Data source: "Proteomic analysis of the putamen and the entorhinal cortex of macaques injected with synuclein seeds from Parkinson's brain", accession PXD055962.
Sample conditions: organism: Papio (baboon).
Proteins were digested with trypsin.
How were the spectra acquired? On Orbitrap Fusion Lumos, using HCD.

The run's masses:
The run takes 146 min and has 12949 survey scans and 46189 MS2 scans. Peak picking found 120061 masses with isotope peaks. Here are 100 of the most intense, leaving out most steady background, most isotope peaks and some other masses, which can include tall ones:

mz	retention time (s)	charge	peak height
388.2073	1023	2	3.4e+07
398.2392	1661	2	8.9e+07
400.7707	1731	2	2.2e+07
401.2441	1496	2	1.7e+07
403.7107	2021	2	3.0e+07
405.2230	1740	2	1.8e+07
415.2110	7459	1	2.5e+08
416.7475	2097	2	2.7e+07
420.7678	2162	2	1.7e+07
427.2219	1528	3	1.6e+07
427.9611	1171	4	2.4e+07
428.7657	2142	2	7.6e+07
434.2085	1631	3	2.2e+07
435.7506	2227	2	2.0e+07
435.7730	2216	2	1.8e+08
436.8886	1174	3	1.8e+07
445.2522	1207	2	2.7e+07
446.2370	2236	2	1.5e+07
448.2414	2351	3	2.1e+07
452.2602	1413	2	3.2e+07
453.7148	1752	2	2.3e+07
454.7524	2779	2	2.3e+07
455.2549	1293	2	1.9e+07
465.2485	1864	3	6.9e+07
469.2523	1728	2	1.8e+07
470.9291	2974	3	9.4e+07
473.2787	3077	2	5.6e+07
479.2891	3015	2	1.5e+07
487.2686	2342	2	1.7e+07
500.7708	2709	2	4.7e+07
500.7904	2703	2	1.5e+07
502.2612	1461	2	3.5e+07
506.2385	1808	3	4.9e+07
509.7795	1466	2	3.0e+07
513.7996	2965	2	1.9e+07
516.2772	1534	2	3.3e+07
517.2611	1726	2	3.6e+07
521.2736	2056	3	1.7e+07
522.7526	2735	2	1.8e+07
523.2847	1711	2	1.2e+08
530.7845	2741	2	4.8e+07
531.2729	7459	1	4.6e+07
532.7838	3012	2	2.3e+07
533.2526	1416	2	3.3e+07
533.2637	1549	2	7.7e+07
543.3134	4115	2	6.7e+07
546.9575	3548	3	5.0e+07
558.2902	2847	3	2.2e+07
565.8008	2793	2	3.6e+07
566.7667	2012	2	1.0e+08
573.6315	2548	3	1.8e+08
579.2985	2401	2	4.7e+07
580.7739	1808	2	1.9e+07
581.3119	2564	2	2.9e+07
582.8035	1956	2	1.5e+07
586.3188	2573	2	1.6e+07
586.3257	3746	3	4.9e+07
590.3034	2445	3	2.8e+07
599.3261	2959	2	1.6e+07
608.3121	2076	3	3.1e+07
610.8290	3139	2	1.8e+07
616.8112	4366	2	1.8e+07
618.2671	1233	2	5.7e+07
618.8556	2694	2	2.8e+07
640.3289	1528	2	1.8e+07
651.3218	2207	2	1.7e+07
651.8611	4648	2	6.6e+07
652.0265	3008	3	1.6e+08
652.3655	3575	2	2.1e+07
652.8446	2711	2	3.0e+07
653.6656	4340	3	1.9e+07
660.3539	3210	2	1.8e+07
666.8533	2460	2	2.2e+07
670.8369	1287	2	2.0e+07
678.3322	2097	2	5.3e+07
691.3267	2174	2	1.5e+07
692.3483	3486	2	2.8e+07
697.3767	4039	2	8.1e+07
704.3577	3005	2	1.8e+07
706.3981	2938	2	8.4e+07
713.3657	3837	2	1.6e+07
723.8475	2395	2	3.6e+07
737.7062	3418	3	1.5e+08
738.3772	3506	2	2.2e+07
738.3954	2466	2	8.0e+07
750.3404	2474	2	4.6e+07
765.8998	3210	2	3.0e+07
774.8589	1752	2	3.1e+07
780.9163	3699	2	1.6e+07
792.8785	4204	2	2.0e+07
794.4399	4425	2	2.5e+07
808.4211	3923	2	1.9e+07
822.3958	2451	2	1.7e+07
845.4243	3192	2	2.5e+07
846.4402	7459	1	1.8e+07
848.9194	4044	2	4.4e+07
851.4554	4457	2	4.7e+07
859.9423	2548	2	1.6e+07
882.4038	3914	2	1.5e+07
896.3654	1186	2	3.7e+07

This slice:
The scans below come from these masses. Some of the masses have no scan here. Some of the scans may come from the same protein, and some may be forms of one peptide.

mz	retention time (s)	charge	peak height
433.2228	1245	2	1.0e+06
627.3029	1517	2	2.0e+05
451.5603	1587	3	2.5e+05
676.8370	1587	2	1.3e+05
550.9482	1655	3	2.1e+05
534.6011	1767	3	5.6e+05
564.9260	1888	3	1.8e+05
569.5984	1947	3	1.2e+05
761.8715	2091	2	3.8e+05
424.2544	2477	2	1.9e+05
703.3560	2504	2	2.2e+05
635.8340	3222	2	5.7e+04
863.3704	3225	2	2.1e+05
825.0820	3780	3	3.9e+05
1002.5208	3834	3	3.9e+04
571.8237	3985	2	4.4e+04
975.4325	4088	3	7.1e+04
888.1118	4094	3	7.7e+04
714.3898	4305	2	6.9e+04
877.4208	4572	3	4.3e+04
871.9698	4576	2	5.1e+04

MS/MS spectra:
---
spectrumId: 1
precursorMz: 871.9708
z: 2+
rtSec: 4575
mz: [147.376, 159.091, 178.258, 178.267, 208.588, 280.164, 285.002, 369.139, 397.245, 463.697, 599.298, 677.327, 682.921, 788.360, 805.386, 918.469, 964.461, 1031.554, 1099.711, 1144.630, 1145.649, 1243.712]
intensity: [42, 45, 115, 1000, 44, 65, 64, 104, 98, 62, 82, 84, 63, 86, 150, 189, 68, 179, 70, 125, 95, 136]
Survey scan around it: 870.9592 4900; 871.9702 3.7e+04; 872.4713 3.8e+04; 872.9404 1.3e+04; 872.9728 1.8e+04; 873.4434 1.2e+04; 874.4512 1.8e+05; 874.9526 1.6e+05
Ions assigned: no ion series assigned
Best candidate: no confident match

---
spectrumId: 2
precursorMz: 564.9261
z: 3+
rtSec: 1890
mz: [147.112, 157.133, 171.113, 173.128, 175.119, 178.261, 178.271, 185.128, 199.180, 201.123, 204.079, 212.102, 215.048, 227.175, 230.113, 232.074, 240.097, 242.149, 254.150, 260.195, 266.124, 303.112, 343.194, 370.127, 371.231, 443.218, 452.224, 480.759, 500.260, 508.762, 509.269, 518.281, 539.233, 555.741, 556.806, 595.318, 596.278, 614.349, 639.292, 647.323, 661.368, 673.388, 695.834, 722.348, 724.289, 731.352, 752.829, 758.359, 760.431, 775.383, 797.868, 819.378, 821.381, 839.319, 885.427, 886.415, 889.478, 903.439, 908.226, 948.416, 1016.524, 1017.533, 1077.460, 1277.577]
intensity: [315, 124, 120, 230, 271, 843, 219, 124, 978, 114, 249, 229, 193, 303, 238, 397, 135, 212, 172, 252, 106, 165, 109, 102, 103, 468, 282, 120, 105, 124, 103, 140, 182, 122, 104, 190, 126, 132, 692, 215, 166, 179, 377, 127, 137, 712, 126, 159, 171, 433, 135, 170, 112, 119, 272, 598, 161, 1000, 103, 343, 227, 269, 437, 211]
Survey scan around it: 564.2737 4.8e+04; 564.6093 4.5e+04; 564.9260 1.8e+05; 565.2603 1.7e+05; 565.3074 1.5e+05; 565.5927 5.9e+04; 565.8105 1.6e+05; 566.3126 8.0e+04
Ions assigned: 147.112 y1; 819.378 y7; 948.416 y8; 1077.460 y9; 539.233 y9(2+); 695.834 y12(2+); 731.352 y13(2+); 232.074 b2; 303.112 b3; 722.348 y13-H2O(2+); 204.079 a2
Best candidate: AC[+57.0215]ALSIEESC[+57.0215]RPGDK (very strong, 99%)
Probably mixed in: LLQQEEEIK, 2+, precursor 565.31. Ions: 227.175 b2; 260.195 y2; 518.281 y4; 647.323 y5; 775.383 y6; 903.439 y7; 1016.524 y8

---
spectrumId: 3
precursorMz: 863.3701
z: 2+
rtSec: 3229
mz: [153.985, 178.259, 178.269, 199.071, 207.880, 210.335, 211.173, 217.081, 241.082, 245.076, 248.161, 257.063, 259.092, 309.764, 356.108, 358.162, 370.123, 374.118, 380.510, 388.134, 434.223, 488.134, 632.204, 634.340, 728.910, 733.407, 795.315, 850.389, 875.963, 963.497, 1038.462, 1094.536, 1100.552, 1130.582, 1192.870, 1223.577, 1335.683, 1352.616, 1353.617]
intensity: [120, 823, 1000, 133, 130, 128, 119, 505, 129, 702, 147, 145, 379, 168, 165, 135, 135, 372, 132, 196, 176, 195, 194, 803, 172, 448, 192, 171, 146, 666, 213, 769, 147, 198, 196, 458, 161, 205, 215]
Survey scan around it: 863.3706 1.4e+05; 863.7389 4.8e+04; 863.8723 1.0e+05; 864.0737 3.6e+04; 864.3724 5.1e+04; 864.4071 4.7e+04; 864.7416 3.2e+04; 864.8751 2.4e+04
Ions assigned: 248.161 y2; 434.223 y4; 634.340 y6; 733.407 y7; 963.497 y9; 1094.536 y10; 1223.577 y11; 1352.616 y12; 245.076 b2; 374.118 b3; 632.204 b5; 356.108 b3-H2O; 217.081 a2; 241.082 int. EE-H2O; 259.092 int. EE; 370.123 int. EEE-H2O; 388.134 int. EEE; 1353.617 y12 13C
Best candidate: DEEEEMTEVSLDATK (very strong, 99%)

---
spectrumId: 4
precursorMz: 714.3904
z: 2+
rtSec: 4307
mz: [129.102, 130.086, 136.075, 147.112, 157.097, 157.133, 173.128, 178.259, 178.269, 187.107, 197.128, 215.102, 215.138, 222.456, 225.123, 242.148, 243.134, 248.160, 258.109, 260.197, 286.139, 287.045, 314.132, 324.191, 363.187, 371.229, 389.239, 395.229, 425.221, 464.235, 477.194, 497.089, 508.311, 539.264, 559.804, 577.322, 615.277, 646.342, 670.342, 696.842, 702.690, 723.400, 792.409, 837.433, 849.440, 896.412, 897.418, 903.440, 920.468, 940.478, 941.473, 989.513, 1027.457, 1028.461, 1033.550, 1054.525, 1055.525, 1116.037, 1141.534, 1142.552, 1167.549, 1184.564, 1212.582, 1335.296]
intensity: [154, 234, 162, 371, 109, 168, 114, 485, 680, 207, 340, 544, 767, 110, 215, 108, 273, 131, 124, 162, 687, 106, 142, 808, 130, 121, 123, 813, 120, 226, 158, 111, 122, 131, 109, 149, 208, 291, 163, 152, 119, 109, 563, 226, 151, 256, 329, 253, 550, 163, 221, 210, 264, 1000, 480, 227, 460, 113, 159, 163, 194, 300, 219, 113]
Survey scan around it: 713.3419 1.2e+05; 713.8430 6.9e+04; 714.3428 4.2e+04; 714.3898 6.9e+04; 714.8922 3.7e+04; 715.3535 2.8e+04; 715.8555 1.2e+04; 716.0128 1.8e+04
Ions assigned: 147.112 y1; 248.160 y2; 363.187 y3; 464.235 y4; 577.322 y5; 792.409 y7; 920.468 y8; 1033.550 y9; 324.191 b3; 395.229 b4; 508.311 b5; 723.400 b7; 129.102 y1-H2O; 130.086 y1-NH3; 903.440 y8-NH3
Best candidate: [-17.0265]-QVLALQSQLTDTK (very strong, 98%)

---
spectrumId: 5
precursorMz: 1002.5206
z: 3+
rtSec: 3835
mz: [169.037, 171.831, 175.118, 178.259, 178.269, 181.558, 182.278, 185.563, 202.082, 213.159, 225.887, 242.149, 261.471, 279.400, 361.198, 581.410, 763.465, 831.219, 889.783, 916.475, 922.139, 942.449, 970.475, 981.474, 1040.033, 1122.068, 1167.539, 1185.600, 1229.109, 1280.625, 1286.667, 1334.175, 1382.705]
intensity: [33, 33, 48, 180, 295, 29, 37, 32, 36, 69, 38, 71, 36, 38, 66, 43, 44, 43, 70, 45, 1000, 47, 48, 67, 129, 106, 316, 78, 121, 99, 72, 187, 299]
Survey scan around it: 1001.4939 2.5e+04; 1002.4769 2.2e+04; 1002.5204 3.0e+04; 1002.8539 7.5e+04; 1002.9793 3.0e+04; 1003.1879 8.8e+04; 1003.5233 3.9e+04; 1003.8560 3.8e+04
Ions assigned: 175.118 y1; 1040.033 y19(2+); 1185.600 y21(2+); 1229.109 y22(2+); 1334.175 y24(2+); 889.783 y24(3+); 1382.705 y25(2+); 922.139 y25(3+); 242.149 b2
Best candidate: LQPPLSQYSVQALRPGSC[+57.0215]YE[+14.0157]VSVSAVR (very weak, 20%) / LQPPLSQYSVQALR[+14.0157]PGSC[+57.0215]YEVSVSAVR (very weak, 15%)

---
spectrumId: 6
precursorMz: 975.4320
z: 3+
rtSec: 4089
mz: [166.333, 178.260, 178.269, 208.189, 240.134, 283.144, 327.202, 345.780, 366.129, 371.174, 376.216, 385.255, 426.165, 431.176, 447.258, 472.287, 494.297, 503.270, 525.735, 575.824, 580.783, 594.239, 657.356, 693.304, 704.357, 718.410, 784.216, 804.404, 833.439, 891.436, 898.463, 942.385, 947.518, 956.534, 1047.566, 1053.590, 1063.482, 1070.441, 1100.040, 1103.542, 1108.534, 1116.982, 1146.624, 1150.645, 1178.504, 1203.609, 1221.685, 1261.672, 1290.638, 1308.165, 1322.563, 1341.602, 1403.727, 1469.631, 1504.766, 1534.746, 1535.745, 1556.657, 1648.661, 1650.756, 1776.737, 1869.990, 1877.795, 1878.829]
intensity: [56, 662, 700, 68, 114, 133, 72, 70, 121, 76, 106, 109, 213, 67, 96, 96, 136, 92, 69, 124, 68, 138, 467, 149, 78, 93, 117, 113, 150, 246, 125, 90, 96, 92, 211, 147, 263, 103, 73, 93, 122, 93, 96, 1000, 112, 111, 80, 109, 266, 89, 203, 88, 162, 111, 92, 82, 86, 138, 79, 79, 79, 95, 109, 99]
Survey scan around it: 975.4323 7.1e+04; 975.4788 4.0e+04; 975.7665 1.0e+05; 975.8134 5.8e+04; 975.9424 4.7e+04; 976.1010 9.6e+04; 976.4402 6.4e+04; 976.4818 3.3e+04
Ions assigned: 385.255 y3; 472.287 y4; 804.404 y7; 891.436 y8; 1063.482 y10; 1178.504 y11; 1322.563 y13; 1469.631 y14; 1556.657 y15; 1776.737 y17; 1877.795 y18; 366.129 b3; 594.239 b5; 693.304 b6; 431.176 int. SDVE
Best candidate: YSDVEVPASVTGYSFGSDGDSGTC[+71.0371]SPLR (moderate, 70%)

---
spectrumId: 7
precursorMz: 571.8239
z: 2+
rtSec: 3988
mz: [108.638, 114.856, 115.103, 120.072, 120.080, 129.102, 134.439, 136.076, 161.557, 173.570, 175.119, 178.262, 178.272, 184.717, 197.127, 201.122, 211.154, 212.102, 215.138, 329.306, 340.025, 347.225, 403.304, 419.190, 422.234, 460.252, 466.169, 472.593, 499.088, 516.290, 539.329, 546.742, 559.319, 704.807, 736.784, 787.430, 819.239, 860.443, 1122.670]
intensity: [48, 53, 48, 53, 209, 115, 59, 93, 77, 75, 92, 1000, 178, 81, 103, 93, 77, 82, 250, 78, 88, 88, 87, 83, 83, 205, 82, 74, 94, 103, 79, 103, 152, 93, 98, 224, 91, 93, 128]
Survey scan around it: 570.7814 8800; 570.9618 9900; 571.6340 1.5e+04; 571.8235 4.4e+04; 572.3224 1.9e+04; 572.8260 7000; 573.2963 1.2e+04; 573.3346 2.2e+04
Ions assigned: no ion series assigned
Best candidate: no reliable match

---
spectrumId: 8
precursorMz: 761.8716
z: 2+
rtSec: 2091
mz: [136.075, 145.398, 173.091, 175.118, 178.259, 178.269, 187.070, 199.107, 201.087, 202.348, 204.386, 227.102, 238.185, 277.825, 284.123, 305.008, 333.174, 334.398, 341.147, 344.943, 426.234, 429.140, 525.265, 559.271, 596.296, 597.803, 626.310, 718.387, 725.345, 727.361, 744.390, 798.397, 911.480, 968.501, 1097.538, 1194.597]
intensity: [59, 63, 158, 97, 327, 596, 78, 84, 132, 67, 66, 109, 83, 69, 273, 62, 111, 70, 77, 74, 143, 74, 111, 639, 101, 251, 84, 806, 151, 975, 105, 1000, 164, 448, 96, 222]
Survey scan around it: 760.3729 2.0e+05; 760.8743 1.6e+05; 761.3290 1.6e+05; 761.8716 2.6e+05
Ions assigned: 333.174 y3; 559.271 y5; 727.361 y7; 798.397 y8; 911.480 y9; 968.501 y10; 1097.538 y11; 1194.597 y12; 597.803 y12(2+); 626.310 y13(2+); 201.087 b2; 725.345 b8; 173.091 a2; 187.070 int. EG; 199.107 int. PE-CO; 227.102 int. PE; 284.123 int. GPE; 341.147 int. GPEG
Best candidate: AEAGPEGIAPAPEGEK (very strong, 99%)

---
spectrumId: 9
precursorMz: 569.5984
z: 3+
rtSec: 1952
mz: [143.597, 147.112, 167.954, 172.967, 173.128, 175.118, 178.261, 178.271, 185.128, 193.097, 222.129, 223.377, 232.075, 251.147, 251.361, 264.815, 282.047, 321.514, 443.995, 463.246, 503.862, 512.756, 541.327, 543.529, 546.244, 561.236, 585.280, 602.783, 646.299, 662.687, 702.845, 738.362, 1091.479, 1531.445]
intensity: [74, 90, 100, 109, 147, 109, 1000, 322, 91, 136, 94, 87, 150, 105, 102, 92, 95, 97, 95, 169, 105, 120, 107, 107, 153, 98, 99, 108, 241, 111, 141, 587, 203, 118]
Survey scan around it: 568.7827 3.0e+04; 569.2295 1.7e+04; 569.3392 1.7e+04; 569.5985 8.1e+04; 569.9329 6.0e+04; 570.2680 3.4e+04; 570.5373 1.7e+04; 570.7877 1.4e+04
Ions assigned: 147.112 y1; 1091.479 y9; 546.244 y9(2+); 602.783 y10(2+); 646.299 y11(2+); 702.845 y12(2+); 738.362 y13(2+); 232.075 b2
Best candidate: AC[+57.0215]ALSIEESC[+57.0215]RPGD[+14.0157]K (very weak, 10%) / AC[+57.0215]ALSIEE[+14.0157]SC[+57.0215]RPGDK (very weak, 10%) / AC[+57.0215]ALSIE[+14.0157]ESC[+57.0215]RPGDK (very weak, 10%) / AC[+57.0215]ALSIEESC[+57.0215]R[+14.0157]PGDK (very weak, 10%)

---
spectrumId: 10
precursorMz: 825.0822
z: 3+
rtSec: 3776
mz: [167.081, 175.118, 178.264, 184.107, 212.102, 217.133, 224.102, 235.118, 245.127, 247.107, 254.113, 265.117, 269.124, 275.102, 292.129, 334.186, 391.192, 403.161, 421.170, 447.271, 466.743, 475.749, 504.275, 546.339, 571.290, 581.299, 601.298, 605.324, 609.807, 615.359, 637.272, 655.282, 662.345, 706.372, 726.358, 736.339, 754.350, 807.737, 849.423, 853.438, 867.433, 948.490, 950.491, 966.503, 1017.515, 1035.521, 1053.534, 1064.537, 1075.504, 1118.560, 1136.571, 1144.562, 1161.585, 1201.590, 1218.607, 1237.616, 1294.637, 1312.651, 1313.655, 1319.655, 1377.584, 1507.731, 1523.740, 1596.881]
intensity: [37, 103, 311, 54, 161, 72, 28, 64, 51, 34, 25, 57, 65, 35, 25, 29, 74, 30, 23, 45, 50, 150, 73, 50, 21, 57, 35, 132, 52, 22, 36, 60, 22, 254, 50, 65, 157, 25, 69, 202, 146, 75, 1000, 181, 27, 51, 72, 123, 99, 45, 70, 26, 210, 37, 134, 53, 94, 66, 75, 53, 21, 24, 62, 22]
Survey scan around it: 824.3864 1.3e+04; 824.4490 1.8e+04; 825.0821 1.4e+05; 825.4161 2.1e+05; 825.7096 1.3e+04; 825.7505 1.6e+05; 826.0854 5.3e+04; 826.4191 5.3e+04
Ions assigned: 175.118 y1; 391.192 y3; 504.275 y4; 605.324 y5; 706.372 y6; 853.438 y7; 950.491 y8; 475.749 y8(2+); 1064.537 y9; 1161.585 y10; 581.299 y10(2+); 1218.607 y11; 609.807 y11(2+); 1319.655 y12; 1507.731 y14; 421.170 b3; 655.282 b5; 754.350 b6; 867.433 b7; 966.503 b8; 1053.534 b9; 1312.651 b12; 1523.740 b14; 466.743 y8-H2O(2+); 1144.562 y10-NH3; 1201.590 y11-NH3; 601.298 y11-NH3(2+); 275.102 b2-H2O; 403.161 b3-H2O; 637.272 b5-H2O; 736.339 b6-H2O; 849.423 b7-H2O; 948.490 b8-H2O; 1035.521 b9-H2O; 1136.571 b10-H2O; 1237.616 b11-H2O; 1294.637 b12-H2O; 265.117 a2; 726.358 a6; 184.107 int. PN-CO; 212.102 int. PN; 217.133 int. PF-CO; 235.118 int. PH; 245.127 int. PF; 269.124 int. GPN; 292.129 int. YQ; 334.186 int. PHV; 447.271 int. PHVI; 546.339 int. PHVIV; 1313.655 b12 13C
Best candidate: EYQPHVIVSTTGPNPFTTLTDR (very strong, 99%)

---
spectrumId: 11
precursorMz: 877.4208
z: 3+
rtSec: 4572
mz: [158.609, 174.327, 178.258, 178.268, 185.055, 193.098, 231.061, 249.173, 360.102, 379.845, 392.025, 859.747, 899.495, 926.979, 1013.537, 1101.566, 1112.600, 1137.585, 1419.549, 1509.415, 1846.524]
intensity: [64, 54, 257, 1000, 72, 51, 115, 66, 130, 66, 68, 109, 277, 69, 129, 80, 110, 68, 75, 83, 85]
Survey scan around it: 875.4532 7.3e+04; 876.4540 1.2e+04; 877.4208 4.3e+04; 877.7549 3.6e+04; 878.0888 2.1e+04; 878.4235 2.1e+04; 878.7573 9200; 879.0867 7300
Ions assigned: 899.495 y8; 1013.537 y9; 1112.600 y10; 231.061 b2; 360.102 b3
Best candidate: DDEASYVAWGHSTVVNPWGEVLAK (weak, 60%)

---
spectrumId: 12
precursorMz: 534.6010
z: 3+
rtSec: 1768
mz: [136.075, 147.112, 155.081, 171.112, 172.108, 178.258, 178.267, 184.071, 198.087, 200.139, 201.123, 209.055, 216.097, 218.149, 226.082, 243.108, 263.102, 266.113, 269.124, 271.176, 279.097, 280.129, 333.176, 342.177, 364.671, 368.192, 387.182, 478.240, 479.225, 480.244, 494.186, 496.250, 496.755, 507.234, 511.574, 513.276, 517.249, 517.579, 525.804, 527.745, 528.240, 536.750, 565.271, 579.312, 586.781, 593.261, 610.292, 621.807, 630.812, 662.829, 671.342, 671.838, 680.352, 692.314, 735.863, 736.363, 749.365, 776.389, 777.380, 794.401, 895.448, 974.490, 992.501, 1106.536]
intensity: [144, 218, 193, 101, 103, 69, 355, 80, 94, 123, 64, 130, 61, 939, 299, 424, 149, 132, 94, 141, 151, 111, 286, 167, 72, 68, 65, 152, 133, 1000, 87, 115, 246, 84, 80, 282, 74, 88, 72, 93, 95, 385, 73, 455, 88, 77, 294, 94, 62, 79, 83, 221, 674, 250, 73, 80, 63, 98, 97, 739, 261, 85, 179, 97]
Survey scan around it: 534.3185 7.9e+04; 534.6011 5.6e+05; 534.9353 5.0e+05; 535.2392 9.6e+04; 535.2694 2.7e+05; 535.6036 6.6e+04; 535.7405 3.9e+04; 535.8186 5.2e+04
Ions assigned: no ion series assigned
Best candidate: unknown

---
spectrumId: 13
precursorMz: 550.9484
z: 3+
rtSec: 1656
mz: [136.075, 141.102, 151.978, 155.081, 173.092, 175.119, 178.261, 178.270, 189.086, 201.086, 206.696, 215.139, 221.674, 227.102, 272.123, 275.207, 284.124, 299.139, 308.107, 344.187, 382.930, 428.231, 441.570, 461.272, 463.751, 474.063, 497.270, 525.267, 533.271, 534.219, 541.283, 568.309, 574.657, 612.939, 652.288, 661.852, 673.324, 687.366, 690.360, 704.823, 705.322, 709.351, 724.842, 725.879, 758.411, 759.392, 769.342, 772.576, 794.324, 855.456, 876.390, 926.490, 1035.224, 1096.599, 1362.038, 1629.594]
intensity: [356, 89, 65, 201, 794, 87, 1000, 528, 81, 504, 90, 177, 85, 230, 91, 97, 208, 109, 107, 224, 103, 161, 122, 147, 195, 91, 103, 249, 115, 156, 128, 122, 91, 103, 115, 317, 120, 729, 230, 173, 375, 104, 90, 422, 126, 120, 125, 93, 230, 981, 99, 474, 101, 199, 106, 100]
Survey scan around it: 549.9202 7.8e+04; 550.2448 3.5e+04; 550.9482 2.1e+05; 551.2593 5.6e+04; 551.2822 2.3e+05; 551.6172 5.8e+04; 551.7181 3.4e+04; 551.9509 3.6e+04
Relative to scan 8, this peptide measures about 128.09 Da heavier. The peaks in common include that scan's b2. Shifted by that mass: scan 8's y3 to 461.272 (y4 here), y5 to 687.366 (y6 here), y7 to 855.456 (y8 here), y8 to 926.490 (y9 here), y10 to 1096.599 (y11 here).
Ions assigned: 275.207 y2; 461.272 y4; 687.366 y6; 344.187 y6(2+); 855.456 y8; 428.231 y8(2+); 926.490 y9; 463.751 y9(2+); 1096.599 y11; 661.852 y13(2+); 690.360 y14(2+); 725.879 y15(2+); 201.086 b2; 272.123 b3; 173.092 a2; 155.081 int. GP; 227.102 int. PE; 284.124 int. GPE
Best candidate: AEAGPEGIAPAPEGEKK (very strong, 99%)

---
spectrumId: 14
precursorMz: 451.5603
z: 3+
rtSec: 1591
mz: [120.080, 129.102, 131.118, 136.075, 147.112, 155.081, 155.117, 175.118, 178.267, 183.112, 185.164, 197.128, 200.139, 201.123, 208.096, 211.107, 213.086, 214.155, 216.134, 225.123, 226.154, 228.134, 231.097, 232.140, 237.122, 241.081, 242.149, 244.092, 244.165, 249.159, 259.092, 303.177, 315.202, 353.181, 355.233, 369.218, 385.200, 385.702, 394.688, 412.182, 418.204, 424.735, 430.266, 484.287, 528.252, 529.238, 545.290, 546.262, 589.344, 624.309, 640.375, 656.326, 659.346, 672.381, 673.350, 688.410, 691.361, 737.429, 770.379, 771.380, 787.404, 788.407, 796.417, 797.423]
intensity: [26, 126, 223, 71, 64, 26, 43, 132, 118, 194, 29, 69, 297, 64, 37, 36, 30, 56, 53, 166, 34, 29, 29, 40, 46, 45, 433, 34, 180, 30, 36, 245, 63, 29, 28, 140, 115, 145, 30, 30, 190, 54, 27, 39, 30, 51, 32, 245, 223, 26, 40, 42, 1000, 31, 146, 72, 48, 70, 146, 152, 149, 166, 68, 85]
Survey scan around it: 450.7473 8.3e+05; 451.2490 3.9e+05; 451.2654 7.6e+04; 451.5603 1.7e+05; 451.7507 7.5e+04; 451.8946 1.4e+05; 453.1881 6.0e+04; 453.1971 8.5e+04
Ions assigned: 147.112 y1; 484.287 y4; 640.375 y6; 737.429 y7; 369.218 y7(2+); 129.102 y1-H2O; 424.735 y8-H2O(2+); 211.107 b2-H2O; 201.123 a2
Best candidate: EVEEEPGVHSLK (strong, 90%)
Probably mixed in: IQLQDAGR, 2+, precursor 450.75. Ions: 175.118 y1; 232.140 y2; 242.149 b2; 303.177 y3; 355.233 b3; 418.204 y4; 546.262 y5; 659.346 y6; 787.404 y7

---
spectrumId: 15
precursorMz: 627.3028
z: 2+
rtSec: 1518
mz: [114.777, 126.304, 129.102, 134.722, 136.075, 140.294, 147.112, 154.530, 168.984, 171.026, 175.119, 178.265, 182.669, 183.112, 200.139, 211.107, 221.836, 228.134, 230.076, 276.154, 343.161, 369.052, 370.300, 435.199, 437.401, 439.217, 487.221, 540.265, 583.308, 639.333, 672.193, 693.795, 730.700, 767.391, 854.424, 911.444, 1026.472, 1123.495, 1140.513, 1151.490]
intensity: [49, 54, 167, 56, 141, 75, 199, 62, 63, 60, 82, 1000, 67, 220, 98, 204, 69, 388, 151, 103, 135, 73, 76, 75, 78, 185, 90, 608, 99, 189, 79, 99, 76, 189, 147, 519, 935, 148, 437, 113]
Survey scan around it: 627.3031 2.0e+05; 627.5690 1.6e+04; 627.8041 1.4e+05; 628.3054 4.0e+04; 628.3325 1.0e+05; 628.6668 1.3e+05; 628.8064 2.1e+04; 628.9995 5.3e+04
Ions assigned: 147.112 y1; 276.154 y2; 439.217 y3; 540.265 y4; 639.333 y5; 767.391 y6; 854.424 y7; 911.444 y8; 1026.472 y9; 1140.513 y10; 228.134 b2; 343.161 b3; 129.102 y1-H2O; 1123.495 y10-NH3; 211.107 b2-NH3; 200.139 a2; 230.076 int. ND; 136.075 Imm-Y
Best candidate: LNDGSQVTYEK (very strong, 99%)

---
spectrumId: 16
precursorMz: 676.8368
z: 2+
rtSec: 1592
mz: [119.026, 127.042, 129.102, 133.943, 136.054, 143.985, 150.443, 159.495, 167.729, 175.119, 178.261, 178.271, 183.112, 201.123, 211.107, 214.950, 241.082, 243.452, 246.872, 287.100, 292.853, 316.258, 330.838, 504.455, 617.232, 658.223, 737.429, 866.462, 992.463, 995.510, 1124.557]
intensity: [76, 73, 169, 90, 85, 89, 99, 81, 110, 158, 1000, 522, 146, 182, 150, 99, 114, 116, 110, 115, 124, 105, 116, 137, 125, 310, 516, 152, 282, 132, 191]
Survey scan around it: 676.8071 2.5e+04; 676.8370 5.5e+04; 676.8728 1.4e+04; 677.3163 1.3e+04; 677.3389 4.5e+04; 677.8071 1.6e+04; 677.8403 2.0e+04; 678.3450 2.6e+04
Ions assigned: 737.429 y7; 866.462 y8; 995.510 y9; 1124.557 y10; 129.102 y1-H2O; 211.107 b2-H2O; 201.123 a2
Best candidate: EVEEEPGVHSLK (strong, 90%)

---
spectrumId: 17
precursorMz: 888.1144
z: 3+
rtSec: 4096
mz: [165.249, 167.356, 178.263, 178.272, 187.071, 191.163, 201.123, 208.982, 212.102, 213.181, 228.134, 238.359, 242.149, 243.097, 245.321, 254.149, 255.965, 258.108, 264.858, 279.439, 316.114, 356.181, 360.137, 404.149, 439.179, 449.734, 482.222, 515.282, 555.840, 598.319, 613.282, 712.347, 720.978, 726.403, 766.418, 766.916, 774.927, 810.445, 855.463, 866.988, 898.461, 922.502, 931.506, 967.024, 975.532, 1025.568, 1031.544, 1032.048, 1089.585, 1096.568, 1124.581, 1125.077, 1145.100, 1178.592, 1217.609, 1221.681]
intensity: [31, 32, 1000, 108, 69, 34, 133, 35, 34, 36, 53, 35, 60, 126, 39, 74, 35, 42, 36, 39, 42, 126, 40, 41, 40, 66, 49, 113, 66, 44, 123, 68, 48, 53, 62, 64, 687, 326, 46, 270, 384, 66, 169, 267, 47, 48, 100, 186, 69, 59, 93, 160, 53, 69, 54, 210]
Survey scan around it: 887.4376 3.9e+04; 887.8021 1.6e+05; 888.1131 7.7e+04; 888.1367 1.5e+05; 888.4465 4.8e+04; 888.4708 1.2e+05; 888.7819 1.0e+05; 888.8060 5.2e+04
Ions assigned: 555.840 y10(2+); 726.403 y13(2+); 774.927 y14(2+); 810.445 y15(2+); 866.988 y16(2+); 931.506 y17(2+); 967.024 y18(2+); 1031.544 y19(2+); 1124.581 y21(2+); 1217.609 y23(2+); 766.418 y14-NH3(2+); 922.502 y17-H2O(2+); 201.123 a2; 316.114 int. EGE; 439.179 int. PPED; 766.916 y14-NH3(2+) 13C; 1032.048 y19(2+) 13C; 1125.077 y21(2+) 13C
Best candidate: DLGEGEEAELAPPEDLLGRPQALSR (strong, 90%)

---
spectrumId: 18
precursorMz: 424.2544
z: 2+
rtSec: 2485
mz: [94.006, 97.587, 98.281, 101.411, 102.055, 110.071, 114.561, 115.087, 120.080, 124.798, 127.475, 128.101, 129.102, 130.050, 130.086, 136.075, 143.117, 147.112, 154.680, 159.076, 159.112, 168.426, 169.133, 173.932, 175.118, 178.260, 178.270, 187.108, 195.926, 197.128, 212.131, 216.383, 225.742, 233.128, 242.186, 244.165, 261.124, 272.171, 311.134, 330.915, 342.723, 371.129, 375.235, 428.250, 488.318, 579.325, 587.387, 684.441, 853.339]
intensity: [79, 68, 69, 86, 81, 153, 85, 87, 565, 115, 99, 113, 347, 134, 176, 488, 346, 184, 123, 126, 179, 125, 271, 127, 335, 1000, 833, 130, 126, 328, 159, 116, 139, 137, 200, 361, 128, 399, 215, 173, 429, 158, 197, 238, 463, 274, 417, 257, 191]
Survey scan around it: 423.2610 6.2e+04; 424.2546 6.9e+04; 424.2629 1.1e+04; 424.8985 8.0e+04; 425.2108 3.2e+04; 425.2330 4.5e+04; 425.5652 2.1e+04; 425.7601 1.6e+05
Ions assigned: 175.118 y1; 375.235 y3; 488.318 y4; 587.387 y5; 684.441 y6; 342.723 y6(2+); 261.124 b2; 233.128 a2; 136.075 Imm-Y
Best candidate: YPVLISR (very strong, 98%)

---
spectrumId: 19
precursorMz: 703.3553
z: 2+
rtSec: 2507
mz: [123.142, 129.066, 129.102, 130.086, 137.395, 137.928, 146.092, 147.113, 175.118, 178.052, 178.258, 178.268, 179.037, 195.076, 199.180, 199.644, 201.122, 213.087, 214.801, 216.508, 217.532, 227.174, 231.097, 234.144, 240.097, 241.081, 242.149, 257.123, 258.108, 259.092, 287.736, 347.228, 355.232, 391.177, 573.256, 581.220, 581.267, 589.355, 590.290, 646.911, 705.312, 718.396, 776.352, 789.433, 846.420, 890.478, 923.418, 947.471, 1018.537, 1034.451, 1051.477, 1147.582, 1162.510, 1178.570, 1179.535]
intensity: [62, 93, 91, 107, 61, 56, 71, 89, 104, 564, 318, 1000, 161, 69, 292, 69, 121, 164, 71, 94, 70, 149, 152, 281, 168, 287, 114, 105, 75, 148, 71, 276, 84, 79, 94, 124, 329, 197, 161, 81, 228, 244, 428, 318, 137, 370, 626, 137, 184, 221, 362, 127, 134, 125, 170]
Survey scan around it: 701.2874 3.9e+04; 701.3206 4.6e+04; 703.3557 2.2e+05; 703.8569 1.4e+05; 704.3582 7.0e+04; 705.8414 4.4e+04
Ions assigned: 175.118 y1; 590.290 y5; 705.312 y6; 776.352 y7; 923.418 y8; 1051.477 y9; 1179.535 y10; 227.174 b2; 355.232 b3; 573.256 y5-NH3; 1034.451 y9-NH3; 1162.510 y10-NH3; 581.267 y10-H2O(2+); 199.180 a2
Best candidate: ILQQFADNDVSR (very strong, 99%)

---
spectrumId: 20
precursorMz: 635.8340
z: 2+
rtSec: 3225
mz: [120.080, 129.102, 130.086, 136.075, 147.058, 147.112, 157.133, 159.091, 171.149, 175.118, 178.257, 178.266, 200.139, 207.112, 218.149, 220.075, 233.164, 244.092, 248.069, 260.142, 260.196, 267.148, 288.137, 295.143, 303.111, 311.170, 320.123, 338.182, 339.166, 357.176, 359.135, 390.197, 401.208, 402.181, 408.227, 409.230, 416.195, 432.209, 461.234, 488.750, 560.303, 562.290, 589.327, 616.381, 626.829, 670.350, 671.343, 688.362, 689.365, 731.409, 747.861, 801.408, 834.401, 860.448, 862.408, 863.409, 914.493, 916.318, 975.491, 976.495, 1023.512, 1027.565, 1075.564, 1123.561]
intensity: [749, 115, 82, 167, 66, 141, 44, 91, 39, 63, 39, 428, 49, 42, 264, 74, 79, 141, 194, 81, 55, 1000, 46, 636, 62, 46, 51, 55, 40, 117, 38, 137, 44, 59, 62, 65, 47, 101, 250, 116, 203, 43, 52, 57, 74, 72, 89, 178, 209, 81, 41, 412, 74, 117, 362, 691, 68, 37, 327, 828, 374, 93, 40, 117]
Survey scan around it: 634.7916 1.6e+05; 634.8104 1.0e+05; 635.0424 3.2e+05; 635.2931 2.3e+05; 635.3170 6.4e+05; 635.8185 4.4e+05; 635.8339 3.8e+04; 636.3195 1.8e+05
Ions assigned: 175.118 y1; 589.327 y5; 801.408 y7; 401.208 y7(2+); 914.493 y8; 244.092 b2; 357.176 b3; 339.166 b3-H2O; 626.829 precursor-H2O(2+)
Best candidate: QDIIPDVEVSR (strong, 90%)

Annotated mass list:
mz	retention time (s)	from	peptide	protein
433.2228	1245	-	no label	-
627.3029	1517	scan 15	LNDGSQVTYEK	AIFM1
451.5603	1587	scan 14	EVEEEPGVHSLK	HYOU1
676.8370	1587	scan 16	EVEEEPGVHSLK	HYOU1
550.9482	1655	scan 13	AEAGPEGIAPAPEGEKK	HYOU1
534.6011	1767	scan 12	no label	-
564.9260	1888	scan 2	AC[+57.0215]ALSIEESC[+57.0215]RPGDK	Succinate dehydrogenase [ubiquinone] flavoprotein subunit, mitochondrial (A0A8I5NGK9)
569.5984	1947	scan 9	AC[+57.0215]ALSIEESC[+57.0215]RPGD[+14.0157]K (only a guess)	Succinate dehydrogenase [ubiquinone] flavoprotein subunit, mitochondrial (A0A8I5NGK9), if the peptide is right
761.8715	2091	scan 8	AEAGPEGIAPAPEGEK	HYOU1
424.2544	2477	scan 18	YPVLISR	ARHGEF2
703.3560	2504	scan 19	ILQQFADNDVSR	HSD17B4
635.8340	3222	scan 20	QDIIPDVEVSR	MADD
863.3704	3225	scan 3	DEEEEMTEVSLDATK	TNR
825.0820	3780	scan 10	EYQPHVIVSTTGPNPFTTLTDR	ADD1
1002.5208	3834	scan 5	LQPPLSQYSVQALRPGSC[+57.0215]YE[+14.0157]VSVSAVR (only a guess)	TNR, if the peptide is right
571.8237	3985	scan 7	no label	-
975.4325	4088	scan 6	YSDVEVPASVTGYSFGSDGDSGTC[+71.0371]SPLR (uncertain)	ADD1, if the peptide is right
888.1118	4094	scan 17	DLGEGEEAELAPPEDLLGRPQALSR	RETREG2
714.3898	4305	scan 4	[-17.0265]-QVLALQSQLTDTK	MYH10
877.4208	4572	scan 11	DDEASYVAWGHSTVVNPWGEVLAK (uncertain)	Omega-amidase NIT2 (A0A2I3M134), if the peptide is right
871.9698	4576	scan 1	no label	-

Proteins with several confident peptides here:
- Scans 8, 13, 14 and 16: 3 peptides of Hypoxia up-regulated protein 1 (HYOU1, A0A096N338, Papio anubis). These scans cover residues 452-463 and 670-686 of its 1011 residues.